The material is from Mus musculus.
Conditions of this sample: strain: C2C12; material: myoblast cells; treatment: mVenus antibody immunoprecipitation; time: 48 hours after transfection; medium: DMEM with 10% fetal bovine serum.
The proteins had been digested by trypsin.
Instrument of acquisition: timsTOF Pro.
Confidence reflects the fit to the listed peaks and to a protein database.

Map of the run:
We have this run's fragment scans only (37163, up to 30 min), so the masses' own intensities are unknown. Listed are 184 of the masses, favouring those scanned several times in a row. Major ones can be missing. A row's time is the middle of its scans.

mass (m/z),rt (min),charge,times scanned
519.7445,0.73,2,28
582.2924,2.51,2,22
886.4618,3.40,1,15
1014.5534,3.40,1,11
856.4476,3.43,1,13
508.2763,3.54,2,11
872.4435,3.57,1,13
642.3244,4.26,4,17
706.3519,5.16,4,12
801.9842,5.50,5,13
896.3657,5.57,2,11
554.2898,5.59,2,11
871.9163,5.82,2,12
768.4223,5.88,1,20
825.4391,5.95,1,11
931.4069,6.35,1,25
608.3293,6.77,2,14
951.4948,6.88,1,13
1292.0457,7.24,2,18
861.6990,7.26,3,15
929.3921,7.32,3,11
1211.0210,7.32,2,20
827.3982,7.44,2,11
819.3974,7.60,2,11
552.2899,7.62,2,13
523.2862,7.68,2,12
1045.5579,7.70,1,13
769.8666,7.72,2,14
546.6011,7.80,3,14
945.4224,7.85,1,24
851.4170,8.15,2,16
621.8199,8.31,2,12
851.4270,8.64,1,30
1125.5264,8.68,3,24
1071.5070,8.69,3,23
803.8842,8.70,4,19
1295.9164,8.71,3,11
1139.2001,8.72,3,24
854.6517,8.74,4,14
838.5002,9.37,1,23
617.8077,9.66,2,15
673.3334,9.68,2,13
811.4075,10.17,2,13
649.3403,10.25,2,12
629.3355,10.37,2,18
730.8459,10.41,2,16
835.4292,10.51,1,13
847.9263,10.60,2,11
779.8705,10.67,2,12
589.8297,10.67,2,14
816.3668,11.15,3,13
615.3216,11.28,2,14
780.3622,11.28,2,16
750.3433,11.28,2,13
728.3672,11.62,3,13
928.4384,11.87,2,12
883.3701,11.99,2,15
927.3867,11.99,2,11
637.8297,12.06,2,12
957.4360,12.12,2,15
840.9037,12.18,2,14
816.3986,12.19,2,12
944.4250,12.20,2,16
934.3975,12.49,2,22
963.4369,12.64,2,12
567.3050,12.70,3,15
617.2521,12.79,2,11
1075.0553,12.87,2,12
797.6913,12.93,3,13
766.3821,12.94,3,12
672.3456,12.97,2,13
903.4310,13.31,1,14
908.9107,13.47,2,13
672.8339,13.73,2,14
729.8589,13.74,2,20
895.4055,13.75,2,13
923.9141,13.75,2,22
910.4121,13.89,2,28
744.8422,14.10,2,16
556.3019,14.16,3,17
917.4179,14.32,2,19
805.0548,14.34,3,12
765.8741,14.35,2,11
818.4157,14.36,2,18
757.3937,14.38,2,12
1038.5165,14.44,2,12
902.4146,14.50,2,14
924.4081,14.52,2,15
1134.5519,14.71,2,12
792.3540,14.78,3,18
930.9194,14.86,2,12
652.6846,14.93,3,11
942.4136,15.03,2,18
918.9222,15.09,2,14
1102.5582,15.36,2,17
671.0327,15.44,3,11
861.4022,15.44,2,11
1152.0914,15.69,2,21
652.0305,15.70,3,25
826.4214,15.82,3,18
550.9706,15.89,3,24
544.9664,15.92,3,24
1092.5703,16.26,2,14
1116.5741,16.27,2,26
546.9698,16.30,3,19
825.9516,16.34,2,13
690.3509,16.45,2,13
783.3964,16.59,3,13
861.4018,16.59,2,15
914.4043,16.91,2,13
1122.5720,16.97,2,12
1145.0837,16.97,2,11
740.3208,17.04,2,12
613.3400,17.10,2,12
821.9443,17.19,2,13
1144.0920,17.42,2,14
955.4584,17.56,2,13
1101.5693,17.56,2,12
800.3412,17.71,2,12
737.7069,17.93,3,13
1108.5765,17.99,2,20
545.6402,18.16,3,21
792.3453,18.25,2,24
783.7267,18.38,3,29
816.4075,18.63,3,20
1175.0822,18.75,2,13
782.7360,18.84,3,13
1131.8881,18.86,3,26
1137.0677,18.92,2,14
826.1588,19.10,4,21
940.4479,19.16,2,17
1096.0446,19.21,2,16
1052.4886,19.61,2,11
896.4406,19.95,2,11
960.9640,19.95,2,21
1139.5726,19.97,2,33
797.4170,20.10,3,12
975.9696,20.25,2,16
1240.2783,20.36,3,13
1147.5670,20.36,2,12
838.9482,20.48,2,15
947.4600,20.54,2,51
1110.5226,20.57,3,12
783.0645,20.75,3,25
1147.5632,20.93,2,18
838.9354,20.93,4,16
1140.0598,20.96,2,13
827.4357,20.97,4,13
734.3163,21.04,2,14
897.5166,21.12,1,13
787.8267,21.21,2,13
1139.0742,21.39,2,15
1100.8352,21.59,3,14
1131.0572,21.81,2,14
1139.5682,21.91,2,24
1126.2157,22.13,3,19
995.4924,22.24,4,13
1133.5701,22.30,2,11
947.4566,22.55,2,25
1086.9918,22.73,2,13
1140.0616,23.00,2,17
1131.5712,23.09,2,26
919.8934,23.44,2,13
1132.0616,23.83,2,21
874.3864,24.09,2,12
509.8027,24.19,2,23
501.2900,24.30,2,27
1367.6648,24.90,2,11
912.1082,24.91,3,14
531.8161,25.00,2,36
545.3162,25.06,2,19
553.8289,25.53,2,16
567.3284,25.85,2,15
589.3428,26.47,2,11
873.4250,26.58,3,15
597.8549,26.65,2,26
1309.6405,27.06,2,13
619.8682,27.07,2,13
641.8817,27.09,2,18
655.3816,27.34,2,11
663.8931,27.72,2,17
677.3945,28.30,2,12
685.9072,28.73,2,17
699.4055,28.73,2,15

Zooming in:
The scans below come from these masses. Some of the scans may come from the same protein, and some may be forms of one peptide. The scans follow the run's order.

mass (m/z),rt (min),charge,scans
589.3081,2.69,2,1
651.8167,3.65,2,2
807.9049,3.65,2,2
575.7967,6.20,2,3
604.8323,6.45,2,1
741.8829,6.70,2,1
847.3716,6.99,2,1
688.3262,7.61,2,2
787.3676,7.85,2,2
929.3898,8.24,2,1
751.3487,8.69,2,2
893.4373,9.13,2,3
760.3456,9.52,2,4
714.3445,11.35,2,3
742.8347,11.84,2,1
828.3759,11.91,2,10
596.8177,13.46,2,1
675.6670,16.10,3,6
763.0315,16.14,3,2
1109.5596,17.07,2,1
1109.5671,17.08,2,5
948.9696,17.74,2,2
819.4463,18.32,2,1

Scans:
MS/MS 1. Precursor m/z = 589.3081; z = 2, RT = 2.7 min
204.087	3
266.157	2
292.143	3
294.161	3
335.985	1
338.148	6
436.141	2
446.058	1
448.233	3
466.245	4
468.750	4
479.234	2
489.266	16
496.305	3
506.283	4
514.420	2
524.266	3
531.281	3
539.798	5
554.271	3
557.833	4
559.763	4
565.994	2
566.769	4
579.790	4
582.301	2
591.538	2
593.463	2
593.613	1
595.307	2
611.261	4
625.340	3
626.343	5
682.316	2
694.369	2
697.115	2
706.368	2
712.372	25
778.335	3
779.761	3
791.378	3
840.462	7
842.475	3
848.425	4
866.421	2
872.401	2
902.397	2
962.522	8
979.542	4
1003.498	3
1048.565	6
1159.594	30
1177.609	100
Best candidate: EAHKSEIAHR (very high)
Protein: Albumin (Alb, P07724)
What each peak is: 1177.609: precursor+, 712.372: y6+, 489.266: y8++, 840.462: y7+, 1048.565: y9+, 338.148: b3+, 466.245: b4+, 848.425: b8-H2O+, 1003.498: b9+, 625.340: y5+, 496.305: y4+, 448.233: b4-H2O+, 682.316: b6+, 866.421: b8+, 694.369: y6-H2O+

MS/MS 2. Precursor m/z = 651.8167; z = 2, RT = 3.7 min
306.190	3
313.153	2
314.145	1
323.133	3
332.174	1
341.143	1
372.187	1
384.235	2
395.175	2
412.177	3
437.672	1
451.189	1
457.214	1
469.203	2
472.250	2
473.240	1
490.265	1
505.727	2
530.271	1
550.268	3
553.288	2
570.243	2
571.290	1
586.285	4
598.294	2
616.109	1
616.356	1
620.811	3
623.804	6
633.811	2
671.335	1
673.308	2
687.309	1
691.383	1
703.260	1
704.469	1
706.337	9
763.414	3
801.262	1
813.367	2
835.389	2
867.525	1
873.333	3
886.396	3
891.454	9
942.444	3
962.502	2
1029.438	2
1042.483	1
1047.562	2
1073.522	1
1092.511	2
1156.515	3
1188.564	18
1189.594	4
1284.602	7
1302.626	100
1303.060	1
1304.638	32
Best candidate: GGPEAGKSEQSGAK (very high)
Protein: Heat shock protein beta-1 (Hspb1, P14602)
What each peak is: 1302.626: precursor+, 1188.564: y12+, 706.337: y7+, 891.454: y9+, 586.285: y12-NH3++, 412.177: b5+, 1156.515: b13+, 323.133: b4-H2O+, 472.250: y5-H2O+, 570.243: b13-NH3++, 813.367: b9+, 469.203: b6+, 962.502: y10+, 505.727: b11-H2O++, 473.240: y5-NH3+, 341.143: b4+, 490.265: y5+, 1073.522: y11-H2O+, 451.189: b6-H2O+

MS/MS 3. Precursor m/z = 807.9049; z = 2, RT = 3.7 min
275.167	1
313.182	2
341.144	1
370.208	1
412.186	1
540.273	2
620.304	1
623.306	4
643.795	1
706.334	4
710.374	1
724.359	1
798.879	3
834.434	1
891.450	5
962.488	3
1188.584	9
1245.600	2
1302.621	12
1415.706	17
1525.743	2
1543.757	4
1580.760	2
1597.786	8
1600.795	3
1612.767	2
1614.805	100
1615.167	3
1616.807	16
Relative to scan 2, this peptide measures about 312.18 Da heavier. Recurring here: that scan's y7+, y9+, y10+ and y12+. Shifted by that mass: that scan's b5+ to 724.359 (b8+ here).
Best candidate: AQIGGPEAGKSEQSGAK (very high)
Protein: Heat shock protein beta-1 (Hspb1, P14602)
What each peak is: 1614.805: precursor+, 1415.706: y15+, 1302.621: y14+, 1188.584: y12+, 891.450: y9+, 1543.757: y16+, 706.334: y7+, 623.306: y13++, 962.488: y10+, 1245.600: y13+, 1525.743: y16-H2O+, 313.182: b3+, 341.144: int GGPE, 724.359: b8+, 834.434: y8+, 275.167: y3+, 370.208: b4+

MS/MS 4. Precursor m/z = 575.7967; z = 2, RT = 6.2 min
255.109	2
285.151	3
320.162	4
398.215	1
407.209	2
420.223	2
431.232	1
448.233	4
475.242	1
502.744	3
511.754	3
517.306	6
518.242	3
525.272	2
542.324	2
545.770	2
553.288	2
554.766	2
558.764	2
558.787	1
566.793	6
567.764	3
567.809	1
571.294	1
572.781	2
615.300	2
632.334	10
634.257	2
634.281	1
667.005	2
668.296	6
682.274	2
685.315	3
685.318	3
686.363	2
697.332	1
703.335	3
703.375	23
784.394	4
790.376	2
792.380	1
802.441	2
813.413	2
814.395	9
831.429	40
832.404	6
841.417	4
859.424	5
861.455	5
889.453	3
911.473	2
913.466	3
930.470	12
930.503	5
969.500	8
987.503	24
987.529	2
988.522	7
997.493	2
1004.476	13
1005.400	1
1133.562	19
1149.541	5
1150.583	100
Best candidate: YGVQADRVDK (very high)
Protein: Src substrate cortactin (Cttn, Q60598)
What each peak is: 1150.583: precursor+, 831.429: y7+, 703.375: y6+, 1004.476: b9+, 632.334: y5+, 814.395: y7-NH3+, 969.500: y9-H2O+, 566.793: precursor-H2O++, 517.306: y4+, 930.503: y8+, 861.455: a8+, 320.162: b3+, 889.453: b8+, 502.744: b9++, 913.466: y8-NH3+, 790.376: b7+, 615.300: y5-NH3+, 813.413: y7-H2O+, 987.529: y9+, 407.209: y7-H2O++, 634.281: b6+

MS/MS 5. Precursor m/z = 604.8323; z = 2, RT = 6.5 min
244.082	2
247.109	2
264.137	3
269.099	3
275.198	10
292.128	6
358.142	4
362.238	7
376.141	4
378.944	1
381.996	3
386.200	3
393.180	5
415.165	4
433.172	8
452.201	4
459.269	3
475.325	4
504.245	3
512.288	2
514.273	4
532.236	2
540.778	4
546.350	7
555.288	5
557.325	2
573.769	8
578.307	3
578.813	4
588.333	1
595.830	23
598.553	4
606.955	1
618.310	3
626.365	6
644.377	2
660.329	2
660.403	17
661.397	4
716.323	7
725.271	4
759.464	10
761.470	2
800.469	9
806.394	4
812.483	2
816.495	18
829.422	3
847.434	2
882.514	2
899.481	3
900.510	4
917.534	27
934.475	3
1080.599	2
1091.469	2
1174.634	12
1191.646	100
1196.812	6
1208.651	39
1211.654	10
Best candidate: QYTGVNAISKK (very high)
Protein: Actin-related protein 3 (Actr3, Q99JY9)
What each peak is: 917.534: y9+, 595.830: precursor-H2O++, 816.495: y8+, 660.403: y6+, 759.464: y7+, 433.172: b4-NH3+, 362.238: y3+, 716.323: b7-H2O+, 292.128: b2+, 393.180: b3+, 900.510: y9-NH3+, 475.325: y4+, 459.269: y9++, 264.137: a2+, 829.422: b8-H2O+, 386.200: int NAIS, 934.475: b9+, 847.434: b8+, 1080.599: y10+, 532.236: b5-NH3+

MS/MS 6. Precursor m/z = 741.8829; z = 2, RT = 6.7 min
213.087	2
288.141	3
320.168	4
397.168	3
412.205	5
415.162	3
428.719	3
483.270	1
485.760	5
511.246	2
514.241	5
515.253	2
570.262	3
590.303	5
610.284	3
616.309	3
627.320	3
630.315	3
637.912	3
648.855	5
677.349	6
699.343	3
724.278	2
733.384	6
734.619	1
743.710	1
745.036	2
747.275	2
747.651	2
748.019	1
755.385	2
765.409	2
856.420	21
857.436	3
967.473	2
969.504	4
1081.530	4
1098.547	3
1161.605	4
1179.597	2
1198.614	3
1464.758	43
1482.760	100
Best candidate: EGVVEITGKHEER (very high)
Protein: Heat shock protein beta-1 (Hspb1, P14602)
What each peak is: 1482.760: precursor+, 856.420: y7+, 677.349: y12++, 590.303: b11++, 514.241: b5+, 648.855: y11++, 969.504: y8+, 1081.530: y9-NH3+, 1161.605: b11-H2O+, 428.719: y7++, 1098.547: y9+, 570.262: y4+, 1179.597: b11+, 755.385: y6+

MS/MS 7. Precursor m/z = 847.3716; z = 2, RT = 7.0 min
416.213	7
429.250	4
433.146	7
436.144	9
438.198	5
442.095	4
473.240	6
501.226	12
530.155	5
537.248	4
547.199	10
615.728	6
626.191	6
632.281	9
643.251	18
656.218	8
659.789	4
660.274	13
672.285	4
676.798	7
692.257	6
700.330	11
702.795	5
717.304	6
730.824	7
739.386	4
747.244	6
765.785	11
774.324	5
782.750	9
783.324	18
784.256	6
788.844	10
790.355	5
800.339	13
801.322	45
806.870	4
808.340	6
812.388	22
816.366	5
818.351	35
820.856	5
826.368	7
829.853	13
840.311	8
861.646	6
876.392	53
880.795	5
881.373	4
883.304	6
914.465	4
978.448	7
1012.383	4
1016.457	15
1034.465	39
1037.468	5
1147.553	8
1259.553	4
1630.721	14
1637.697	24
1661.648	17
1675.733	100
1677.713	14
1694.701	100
Best candidate: TDTDNLGTPQNTGGM[Oxidation]R (high)
Protein: Rac GTPase-activating protein 1 (Racgap1, Q9WVM1)
What each peak is: 876.392: y8+, 801.322: b8-NH3+, 1034.465: y10+, 818.351: b8+, 643.251: b6-NH3+, 1016.457: y10-H2O+, 800.339: b8-H2O+, 660.274: b6+, 547.199: b5+, 1147.553: y11+, 730.824: y14-NH3++, 717.304: b7+, 790.355: a8+, 537.248: y5+

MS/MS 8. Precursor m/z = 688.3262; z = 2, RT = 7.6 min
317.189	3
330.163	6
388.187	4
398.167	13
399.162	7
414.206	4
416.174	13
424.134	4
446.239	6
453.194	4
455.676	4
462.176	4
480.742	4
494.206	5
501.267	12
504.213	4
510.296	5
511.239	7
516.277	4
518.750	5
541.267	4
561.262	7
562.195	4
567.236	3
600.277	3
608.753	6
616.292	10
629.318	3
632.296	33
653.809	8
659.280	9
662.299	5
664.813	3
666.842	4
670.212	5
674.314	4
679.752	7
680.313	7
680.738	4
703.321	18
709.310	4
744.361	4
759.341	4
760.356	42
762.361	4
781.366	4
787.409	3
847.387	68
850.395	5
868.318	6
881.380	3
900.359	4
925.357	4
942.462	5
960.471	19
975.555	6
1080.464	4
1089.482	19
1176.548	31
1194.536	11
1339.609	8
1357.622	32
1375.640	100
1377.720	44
Best candidate: AQSELSGAADEAAR (very high)
Protein: ATP synthase F(1) complex subunit delta, mitochondrial (Atp5f1d, Q9D3D9)
What each peak is: 1375.640: precursor+, 847.387: y9+, 760.356: y8+, 632.296: y6+, 1176.548: y12+, 960.471: y10+, 398.167: b4-H2O+, 416.174: b4+, 616.292: b6+, 561.262: y5+, 446.239: y4+, 330.163: int SEL, 942.462: y10-H2O+, 744.361: b8+, 480.742: y10++, 317.189: y3+

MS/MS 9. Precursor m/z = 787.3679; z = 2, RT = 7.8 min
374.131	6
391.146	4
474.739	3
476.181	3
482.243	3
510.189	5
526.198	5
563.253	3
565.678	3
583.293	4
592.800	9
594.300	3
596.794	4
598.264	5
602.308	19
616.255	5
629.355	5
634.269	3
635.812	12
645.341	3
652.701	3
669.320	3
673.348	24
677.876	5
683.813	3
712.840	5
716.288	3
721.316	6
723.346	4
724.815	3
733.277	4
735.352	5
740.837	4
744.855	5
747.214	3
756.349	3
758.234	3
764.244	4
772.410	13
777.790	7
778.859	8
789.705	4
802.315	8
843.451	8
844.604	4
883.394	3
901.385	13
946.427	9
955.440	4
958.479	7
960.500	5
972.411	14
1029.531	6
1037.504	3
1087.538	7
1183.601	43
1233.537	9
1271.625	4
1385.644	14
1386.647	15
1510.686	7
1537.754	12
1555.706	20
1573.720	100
Best candidate: STDSPGADAVAPESAAK (very high)
Protein: Crystallin beta-gamma domain containing 1 (Crybg1, A0A0G2JG52)
What each peak is: 1573.720: precursor+, 1183.601: y13+, 673.348: y7+, 602.308: y6+, 1386.647: y15+ iso1, 972.411: b11+, 1385.644: y15+, 901.385: b10+, 772.410: y8+, 635.812: y14++, 802.315: b9+, 778.859: precursor-NH3++, 843.451: y9+, 958.479: y10+, 616.255: b7+, 583.293: y13-H2O++, 391.146: b4+

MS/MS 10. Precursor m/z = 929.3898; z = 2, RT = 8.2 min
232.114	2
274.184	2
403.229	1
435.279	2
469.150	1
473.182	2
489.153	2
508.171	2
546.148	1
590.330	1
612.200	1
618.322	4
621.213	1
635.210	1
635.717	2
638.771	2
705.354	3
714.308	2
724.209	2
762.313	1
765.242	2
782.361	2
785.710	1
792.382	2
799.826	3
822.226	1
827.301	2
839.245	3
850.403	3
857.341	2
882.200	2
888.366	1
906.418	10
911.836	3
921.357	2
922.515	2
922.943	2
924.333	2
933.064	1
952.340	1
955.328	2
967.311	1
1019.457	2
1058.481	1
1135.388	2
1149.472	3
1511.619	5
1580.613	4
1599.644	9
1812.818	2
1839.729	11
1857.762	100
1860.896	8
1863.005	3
Best candidate: C[Carbamidomethyl]VSC[Carbamidomethyl]GC[Carbamidomethyl]DLGGSSSGAEVR (high)
Protein: LIM domain only 7 (Lmo7, A0AAQ4VMW3)
What each peak is: 906.418: y10+, 1511.619: y15+, 618.322: y6+, 1580.613: y16-H2O+, 799.826: y16++, 705.354: y7+, 839.245: b7+, 792.382: y8+, 274.184: y2+, 638.771: y13-H2O++, 489.153: b4-H2O+, 924.333: a8+, 724.209: b6+, 1135.388: b11-H2O+, 232.114: a2+, 952.340: b8+, 403.229: y3+

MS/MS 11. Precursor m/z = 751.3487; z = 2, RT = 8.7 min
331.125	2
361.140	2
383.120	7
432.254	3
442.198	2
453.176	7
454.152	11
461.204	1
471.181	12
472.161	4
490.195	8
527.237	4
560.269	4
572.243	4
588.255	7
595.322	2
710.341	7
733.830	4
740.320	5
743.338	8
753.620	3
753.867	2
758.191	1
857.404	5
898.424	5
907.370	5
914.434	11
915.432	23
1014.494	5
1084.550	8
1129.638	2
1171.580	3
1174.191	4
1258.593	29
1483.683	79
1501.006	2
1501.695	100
Best candidate: QDSSAVGFDYKER (very high)
Protein: Src substrate cortactin (Cttn, Q60598)
What each peak is: 1258.593: y11+, 471.181: b5-H2O+, 914.434: y7+, 1084.550: y9+, 588.255: b6+, 710.341: y5+, 907.370: b9+, 857.404: y6+, 472.161: b5-NH3+, 1171.580: y10+, 432.254: y3+, 595.322: y4+, 331.125: b3+

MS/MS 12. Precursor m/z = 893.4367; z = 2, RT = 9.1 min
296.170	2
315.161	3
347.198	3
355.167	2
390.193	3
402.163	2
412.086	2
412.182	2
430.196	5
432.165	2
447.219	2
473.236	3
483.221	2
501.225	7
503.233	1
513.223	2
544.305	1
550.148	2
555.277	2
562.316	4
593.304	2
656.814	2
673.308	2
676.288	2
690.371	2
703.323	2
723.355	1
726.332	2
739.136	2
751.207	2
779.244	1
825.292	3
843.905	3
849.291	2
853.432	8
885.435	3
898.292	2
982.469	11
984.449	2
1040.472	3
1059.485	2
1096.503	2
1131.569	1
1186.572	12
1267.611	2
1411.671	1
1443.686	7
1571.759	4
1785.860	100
Best candidate: VDQSAVGFEYQGKTEK (very high)
Protein: Src substrate cortactin (Cttn, Q60598)
What each peak is: 1785.860: precursor+, 1186.572: y10+, 982.469: y8+, 853.432: y7+, 1443.686: y13+, 501.225: b5+, 430.196: b4+, 1571.759: y14+, 562.316: y5+, 843.905: y15++, 315.161: a3+, 1096.503: b10+, 483.221: b5-H2O+, 412.182: b4-H2O+, 690.371: y6+, 1267.611: y11-H2O+, 544.305: y5-H2O+

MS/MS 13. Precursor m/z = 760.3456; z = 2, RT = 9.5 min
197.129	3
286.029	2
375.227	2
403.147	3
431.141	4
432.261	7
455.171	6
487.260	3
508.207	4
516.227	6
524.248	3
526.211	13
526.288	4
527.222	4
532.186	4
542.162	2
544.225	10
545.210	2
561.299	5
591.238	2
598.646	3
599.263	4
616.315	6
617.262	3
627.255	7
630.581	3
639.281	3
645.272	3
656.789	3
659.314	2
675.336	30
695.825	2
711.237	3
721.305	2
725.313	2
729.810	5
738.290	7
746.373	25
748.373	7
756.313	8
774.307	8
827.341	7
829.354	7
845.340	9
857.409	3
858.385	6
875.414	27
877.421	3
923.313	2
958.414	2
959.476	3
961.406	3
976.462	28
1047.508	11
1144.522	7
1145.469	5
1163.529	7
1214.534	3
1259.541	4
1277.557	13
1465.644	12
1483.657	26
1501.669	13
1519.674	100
Best candidate: ELDDATEANEGLSR (very high)
Protein: Myosin-10 (Myh10, Q61879)
What each peak is: 1519.674: precursor+, 675.336: y6+, 976.462: y9+, 875.414: y8+, 746.373: y7+, 526.211: b5-H2O+, 1277.557: y12+, 1047.508: y10+, 544.225: b5+, 845.340: b8+, 756.313: b7-H2O+, 774.307: b7+, 432.261: y4+, 1144.522: y11-H2O+, 627.255: b6-H2O+, 827.341: b8-H2O+, 516.227: a5+, 858.385: y8-NH3+, 455.171: b4-H2O+, 561.299: y5+, 1145.469: b11+, 1259.541: y12-H2O+, 639.281: y12++, 403.147: int DDAT, 645.272: b6+, 857.409: y8-H2O+, 524.248: y10++, 695.825: y13++

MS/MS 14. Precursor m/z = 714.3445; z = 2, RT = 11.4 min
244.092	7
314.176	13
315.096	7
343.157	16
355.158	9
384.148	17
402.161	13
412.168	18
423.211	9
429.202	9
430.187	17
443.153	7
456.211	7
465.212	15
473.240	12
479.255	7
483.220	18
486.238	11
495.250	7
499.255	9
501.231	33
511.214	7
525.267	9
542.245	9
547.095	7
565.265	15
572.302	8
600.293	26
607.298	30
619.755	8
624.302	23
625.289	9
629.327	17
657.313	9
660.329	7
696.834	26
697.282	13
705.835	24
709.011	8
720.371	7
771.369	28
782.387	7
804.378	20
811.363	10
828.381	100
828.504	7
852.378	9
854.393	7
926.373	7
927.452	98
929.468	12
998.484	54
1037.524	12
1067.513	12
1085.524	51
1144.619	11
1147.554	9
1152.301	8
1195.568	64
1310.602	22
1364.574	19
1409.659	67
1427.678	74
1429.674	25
Compared with scan 12, this peptide measures about 358.18 Da lighter. The peaks in common include scan 12's b4+ and b5+. Moved by the same mass: that scan's y7+ to 495.250 (y4+ here), y10+ to 828.381 (y7+ here), y13+ to 1085.524 (y10+ here).
Best candidate: VDQSAVGFEYQGK (very high)
Protein: Src substrate cortactin (Cttn, Q60598)
What each peak is: 828.381: y7+, 927.452: y8+, 1195.568: y11-H2O+, 998.484: y9+, 1085.524: y10+, 501.231: b5+, 607.298: y11++, 771.369: y6+, 600.293: b6+, 705.835: precursor-NH3++, 624.302: y5+, 1310.602: y12-H2O+, 804.378: b8+, 483.220: b5-H2O+, 430.187: b4+, 343.157: b3+, 402.161: int DQSA, 1067.513: y10-H2O+, 811.363: y7-NH3+, 657.313: b7+, 572.302: a6+, 244.092: int DQ, 495.250: y4+

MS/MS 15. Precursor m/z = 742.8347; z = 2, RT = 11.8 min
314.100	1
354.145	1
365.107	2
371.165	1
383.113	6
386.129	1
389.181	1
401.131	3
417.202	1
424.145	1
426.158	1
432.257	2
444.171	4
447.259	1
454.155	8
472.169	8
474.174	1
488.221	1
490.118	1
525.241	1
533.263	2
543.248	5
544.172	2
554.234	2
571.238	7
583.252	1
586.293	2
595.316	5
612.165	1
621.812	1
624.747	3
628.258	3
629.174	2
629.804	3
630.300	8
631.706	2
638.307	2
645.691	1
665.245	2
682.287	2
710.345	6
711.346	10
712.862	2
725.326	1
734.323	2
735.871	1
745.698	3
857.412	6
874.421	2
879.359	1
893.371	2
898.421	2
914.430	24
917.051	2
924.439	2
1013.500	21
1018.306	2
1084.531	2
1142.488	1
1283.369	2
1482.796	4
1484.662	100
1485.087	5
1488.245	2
Compared with scan 11, this peptide measures about 17.03 Da lighter. Shared peaks include that scan's y3+, y4+, y5+, y6+, y7+ and y9+. Moved by the same mass: scan 11's b3+ to 314.100, b6+ to 571.238.
Best candidate: [Gln->pyro-Glu]-QDSSAVGFDYKER (very high)
Protein: Src substrate cortactin (Cttn, Q60598)
What each peak is: 1484.662: precursor+, 914.430: y7+, 1013.500: y8+, 472.169: b5+, 454.155: b5-H2O+, 571.238: b6+, 383.113: b4-H2O+, 710.345: y5+, 857.412: y6+, 595.316: y4+, 444.171: a5+, 401.131: b4+, 628.258: b7+, 629.804: y11++, 432.257: y3+, 1084.531: y9+, 586.293: y10++, 734.323: precursor-NH3++, 314.100: b3+

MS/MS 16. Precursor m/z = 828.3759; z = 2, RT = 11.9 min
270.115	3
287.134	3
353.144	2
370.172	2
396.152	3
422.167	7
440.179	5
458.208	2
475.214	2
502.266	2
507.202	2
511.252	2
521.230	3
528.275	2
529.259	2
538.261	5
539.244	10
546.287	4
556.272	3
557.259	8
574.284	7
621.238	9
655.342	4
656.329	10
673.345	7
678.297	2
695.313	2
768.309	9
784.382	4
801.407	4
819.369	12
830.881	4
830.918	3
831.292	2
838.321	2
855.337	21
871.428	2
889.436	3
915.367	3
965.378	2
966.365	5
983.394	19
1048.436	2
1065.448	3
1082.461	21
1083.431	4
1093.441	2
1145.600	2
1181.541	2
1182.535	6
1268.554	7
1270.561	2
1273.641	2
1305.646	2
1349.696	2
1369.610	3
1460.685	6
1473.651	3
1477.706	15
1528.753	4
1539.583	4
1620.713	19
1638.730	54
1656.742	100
Best candidate: QGTTSVVQSFNRGDC[Carbamidomethyl] (very high)
What each peak is: 855.337: y7+, 1082.461: y9+, 983.394: y8+, 1477.706: b14+, 819.369: precursor-H2O++, 656.329: b7-NH3+, 768.309: y6+, 621.238: y5+, 557.259: b6-NH3+, 673.345: b7+, 574.284: b6+, 1268.554: y11+, 1460.685: b14-NH3+, 966.365: y8-NH3+, 546.287: a6+, 655.342: b7-H2O+, 801.407: b8+, 784.382: b8-NH3+, 556.272: b6-H2O+, 287.134: b3+, 1065.448: y9-NH3+, 1369.610: y12+, 838.321: y7-NH3+, 1305.646: b12+, 370.172: b4-H2O+, 475.214: b5+, 1181.541: y10+, 965.378: y8-H2O+, 507.202: y4+

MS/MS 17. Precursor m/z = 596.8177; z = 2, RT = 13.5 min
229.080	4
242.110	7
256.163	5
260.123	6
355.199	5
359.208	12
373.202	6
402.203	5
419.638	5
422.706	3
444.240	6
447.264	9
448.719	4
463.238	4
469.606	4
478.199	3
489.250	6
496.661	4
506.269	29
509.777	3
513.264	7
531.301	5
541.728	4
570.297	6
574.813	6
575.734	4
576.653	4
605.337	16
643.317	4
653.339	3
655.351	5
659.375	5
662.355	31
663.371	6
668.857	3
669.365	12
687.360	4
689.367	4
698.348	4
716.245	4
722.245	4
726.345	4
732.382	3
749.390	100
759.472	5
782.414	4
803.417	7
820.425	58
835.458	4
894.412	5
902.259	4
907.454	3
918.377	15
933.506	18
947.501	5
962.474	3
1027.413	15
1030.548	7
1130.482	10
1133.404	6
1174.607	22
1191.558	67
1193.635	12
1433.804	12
Best candidate: ASTLASGVPSRF (very high)
What each peak is: 749.390: y7+, 820.425: y8+, 662.355: y6+, 506.269: y4+, 933.506: y9+, 605.337: y5+, 513.264: b6-H2O+, 242.110: b3-H2O+, 373.202: b4+, 444.240: b5+, 260.123: b3+, 489.250: y4-NH3+, 355.199: b4-H2O+, 402.203: y8-NH3++, 687.360: b8+

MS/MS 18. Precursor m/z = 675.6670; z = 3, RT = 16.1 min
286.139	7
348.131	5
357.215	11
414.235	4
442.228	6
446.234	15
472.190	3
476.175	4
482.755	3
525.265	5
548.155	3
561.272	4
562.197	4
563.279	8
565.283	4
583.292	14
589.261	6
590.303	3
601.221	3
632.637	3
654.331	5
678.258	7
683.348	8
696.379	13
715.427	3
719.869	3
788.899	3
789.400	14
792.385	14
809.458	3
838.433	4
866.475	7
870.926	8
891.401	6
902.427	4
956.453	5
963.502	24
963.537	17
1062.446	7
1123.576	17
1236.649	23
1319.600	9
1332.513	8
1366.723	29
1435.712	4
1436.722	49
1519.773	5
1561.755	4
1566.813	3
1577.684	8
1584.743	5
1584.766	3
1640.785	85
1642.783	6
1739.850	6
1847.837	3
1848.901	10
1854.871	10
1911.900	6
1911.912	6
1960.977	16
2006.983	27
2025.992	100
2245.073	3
Best candidate: unknown

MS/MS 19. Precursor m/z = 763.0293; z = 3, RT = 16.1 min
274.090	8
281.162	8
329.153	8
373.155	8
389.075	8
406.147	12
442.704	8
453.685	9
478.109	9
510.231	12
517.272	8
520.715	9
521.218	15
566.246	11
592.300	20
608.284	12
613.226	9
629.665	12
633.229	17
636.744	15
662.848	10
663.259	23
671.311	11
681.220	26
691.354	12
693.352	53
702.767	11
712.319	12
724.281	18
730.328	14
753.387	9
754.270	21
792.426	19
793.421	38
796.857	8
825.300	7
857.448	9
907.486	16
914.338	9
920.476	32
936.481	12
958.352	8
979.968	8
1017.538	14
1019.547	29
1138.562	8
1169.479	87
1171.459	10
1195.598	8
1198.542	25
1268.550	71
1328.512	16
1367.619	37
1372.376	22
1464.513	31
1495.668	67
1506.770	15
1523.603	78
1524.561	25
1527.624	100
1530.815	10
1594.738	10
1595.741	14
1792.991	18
Best candidate: M[Oxidation]DKNASTFEEVVQVPSAYQK (high)
Protein: Src substrate cortactin (Cttn, Q60598)
What each peak is: 1169.479: b10+, 1268.550: b11+, 1495.668: b13+, 693.352: y6+, 1367.619: b12+, 920.476: y8+, 1019.547: y9+, 792.426: y7+, 1506.770: y13-NH3+, 1595.741: b14+ iso1, 1594.738: b14+, 753.387: y13-H2O++, 520.715: b9++, 373.155: b3-H2O+

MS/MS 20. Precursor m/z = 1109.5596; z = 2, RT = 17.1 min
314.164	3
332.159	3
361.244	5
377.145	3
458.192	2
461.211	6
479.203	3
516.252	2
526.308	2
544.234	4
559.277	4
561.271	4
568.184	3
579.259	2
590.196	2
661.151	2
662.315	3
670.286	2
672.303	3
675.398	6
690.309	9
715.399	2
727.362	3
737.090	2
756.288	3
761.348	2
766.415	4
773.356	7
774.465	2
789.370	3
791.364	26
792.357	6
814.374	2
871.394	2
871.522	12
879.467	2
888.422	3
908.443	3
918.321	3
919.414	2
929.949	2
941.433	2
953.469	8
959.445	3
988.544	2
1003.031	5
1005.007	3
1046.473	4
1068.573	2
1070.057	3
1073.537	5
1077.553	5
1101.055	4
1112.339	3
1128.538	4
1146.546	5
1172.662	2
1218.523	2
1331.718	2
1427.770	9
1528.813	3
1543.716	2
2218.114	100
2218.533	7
Best candidate: DVVM[Oxidation]TQTPASVSDPVGGTVTIK (low)
What each peak is: 2218.114: precursor+, 791.364: b7+, 871.522: y9+, 690.309: b6+, 1427.770: y15+, 773.356: b7-H2O+, 461.211: b4+, 675.398: y7+, 361.244: y3+, 1101.055: precursor-NH3++, 544.234: b5-H2O+, 1128.538: b11-NH3+, 1046.473: b10+, 959.445: b9+, 377.145: int M[Oxidation]TQ, 662.315: a6+, 727.362: b7-CH4SO+, 888.422: b8+, 672.303: b6-H2O+, 1528.813: y16+, 941.433: b9-H2O+, 774.465: y8+, 1172.662: y12+, 871.394: b8-NH3+, 879.467: y18++, 1543.716: b15+

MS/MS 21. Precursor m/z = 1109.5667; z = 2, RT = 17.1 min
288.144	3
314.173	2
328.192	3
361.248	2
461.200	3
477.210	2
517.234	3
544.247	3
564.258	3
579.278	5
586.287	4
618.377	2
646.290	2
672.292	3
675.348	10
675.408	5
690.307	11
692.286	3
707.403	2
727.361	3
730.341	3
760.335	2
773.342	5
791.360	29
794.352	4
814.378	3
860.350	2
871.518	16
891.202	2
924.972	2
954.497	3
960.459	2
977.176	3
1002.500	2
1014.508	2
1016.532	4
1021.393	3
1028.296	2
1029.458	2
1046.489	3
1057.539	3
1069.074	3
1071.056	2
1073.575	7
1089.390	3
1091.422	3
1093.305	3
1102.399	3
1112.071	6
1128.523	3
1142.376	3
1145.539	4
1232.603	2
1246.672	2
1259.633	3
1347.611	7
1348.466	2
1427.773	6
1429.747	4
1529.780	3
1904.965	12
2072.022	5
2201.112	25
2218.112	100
Best candidate: DVVM[Oxidation]TQTPASVSDPVGGTVTIK (moderate)
What each peak is: 2218.112: precursor+, 791.360: b7+, 871.518: y9+, 1904.965: y19+, 690.307: b6+, 1347.611: b13+, 1073.575: y11+, 1427.773: y15+, 675.408: y7+, 2072.022: b21+, 773.342: b7-H2O+, 1145.539: b11+, 544.247: b5-H2O+, 672.292: b6-H2O+, 727.361: b7-CH4SO+, 1046.489: b10+, 1128.523: b11-NH3+, 461.200: b4+, 1002.500: y20++, 361.248: y3+, 618.377: y6+, 1232.603: b12+, 314.173: b3+, 1029.458: b10-NH3+

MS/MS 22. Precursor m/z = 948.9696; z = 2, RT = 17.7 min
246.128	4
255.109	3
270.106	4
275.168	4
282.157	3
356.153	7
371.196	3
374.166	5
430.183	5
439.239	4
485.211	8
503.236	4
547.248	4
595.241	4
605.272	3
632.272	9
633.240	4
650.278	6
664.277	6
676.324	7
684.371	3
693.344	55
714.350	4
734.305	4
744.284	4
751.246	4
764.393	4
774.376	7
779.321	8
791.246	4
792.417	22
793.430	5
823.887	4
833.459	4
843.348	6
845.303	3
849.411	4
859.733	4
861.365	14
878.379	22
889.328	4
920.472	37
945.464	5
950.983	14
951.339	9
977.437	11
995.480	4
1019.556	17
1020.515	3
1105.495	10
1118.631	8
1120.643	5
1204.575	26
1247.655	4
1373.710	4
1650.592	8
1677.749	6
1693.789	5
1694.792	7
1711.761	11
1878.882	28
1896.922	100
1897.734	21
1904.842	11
Compared with scan 19, the neutral mass is about 390.14 Da lighter. The peaks in common include that scan's y6+, y7+, y8+ and y9+. Moved by the same mass: scan 19's b10+ to 779.321 (b7+ here), b14+ to 1204.575 (b11+ here).
Best candidate: NASTFEEVVQVPSAYQK (very high)
Protein: Src substrate cortactin (Cttn, Q60598)
What each peak is: 1896.922: precursor+, 693.344: y6+, 920.472: y8+, 1204.575: b11+, 878.379: b8+, 792.417: y7+, 1019.556: y9+, 861.365: b8-NH3+, 977.437: b9+, 1105.495: b10+, 632.272: b6-H2O+, 1118.631: y10+, 779.321: b7+, 356.153: b4-H2O+, 1694.792: y15-NH3+, 676.324: y6-NH3+, 650.278: b6+, 374.166: b4+, 1247.655: y11+, 275.168: y2+, 547.248: int PSAYQ, 633.240: b6-NH3+, 255.109: b3-H2O+

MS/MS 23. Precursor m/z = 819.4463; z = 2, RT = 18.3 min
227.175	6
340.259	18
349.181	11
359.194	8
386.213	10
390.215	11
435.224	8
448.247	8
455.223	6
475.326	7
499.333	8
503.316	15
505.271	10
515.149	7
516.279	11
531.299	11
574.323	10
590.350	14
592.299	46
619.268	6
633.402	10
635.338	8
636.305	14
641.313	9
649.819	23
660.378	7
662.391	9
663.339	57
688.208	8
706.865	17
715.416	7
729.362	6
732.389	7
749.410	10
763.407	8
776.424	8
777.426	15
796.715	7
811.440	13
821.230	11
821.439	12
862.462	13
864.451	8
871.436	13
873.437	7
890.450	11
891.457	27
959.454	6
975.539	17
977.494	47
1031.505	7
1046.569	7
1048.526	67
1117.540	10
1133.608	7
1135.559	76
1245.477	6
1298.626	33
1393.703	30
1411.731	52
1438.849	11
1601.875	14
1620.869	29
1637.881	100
Best candidate: GLIYRASTLASGVSSR (low)
What each peak is: 1637.881: precursor+, 663.339: y7+, 592.299: y6+, 975.539: b9+, 862.462: b8+, 349.181: y3+, 505.271: y5+, 776.424: y8+, 448.247: y4+, 1133.608: b11+, 732.389: b15++

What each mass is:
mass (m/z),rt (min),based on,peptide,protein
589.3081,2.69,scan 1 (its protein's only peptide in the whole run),EAHKSEIAHR,Alb (rests on one peptide)
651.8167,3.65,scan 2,GGPEAGKSEQSGAK,Hspb1
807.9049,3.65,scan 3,AQIGGPEAGKSEQSGAK,Hspb1
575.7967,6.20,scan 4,YGVQADRVDK,Cttn
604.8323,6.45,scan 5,QYTGVNAISKK,Actr3
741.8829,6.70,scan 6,EGVVEITGKHEER,Hspb1
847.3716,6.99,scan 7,TDTDNLGTPQNTGGM[Oxidation]R,Racgap1
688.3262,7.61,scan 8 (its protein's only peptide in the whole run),AQSELSGAADEAAR,Atp5f1d (rests on one peptide)
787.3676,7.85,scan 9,STDSPGADAVAPESAAK,Crybg1
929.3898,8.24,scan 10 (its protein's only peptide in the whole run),C[Carbamidomethyl]VSC[Carbamidomethyl]GC[Carbamidomethyl]DLGGSSSGAEVR,Lmo7 (rests on one peptide)
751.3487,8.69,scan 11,QDSSAVGFDYKER,Cttn
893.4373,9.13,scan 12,VDQSAVGFEYQGKTEK,Cttn
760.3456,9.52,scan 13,ELDDATEANEGLSR,Myh10
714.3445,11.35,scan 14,VDQSAVGFEYQGK,Cttn
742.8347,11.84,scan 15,[Gln->pyro-Glu]-QDSSAVGFDYKER,Cttn
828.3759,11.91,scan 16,QGTTSVVQSFNRGDC[Carbamidomethyl],-
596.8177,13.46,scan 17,ASTLASGVPSRF,-
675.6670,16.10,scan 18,not assigned,-
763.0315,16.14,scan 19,M[Oxidation]DKNASTFEEVVQVPSAYQK,Cttn
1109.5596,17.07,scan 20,DVVM[Oxidation]TQTPASVSDPVGGTVTIK (only a guess),-
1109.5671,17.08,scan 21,DVVM[Oxidation]TQTPASVSDPVGGTVTIK (uncertain),-
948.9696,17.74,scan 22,NASTFEEVVQVPSAYQK,Cttn
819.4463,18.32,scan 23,GLIYRASTLASGVSSR (only a guess),-

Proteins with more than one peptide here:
- Scans 2, 3 and 6: 3 peptides of Heat shock protein beta-1 (Hspb1, P14602). These scans cover residues 119-131 and 193-209 of its 209 residues.
- Scans 4, 11, 12, 14, 15, 19 and 22: 6 peptides of Src substrate cortactin (Cttn, Q60598). These scans cover residues 132-147, 162-171, 280-292 and 317-336 of its 546 residues.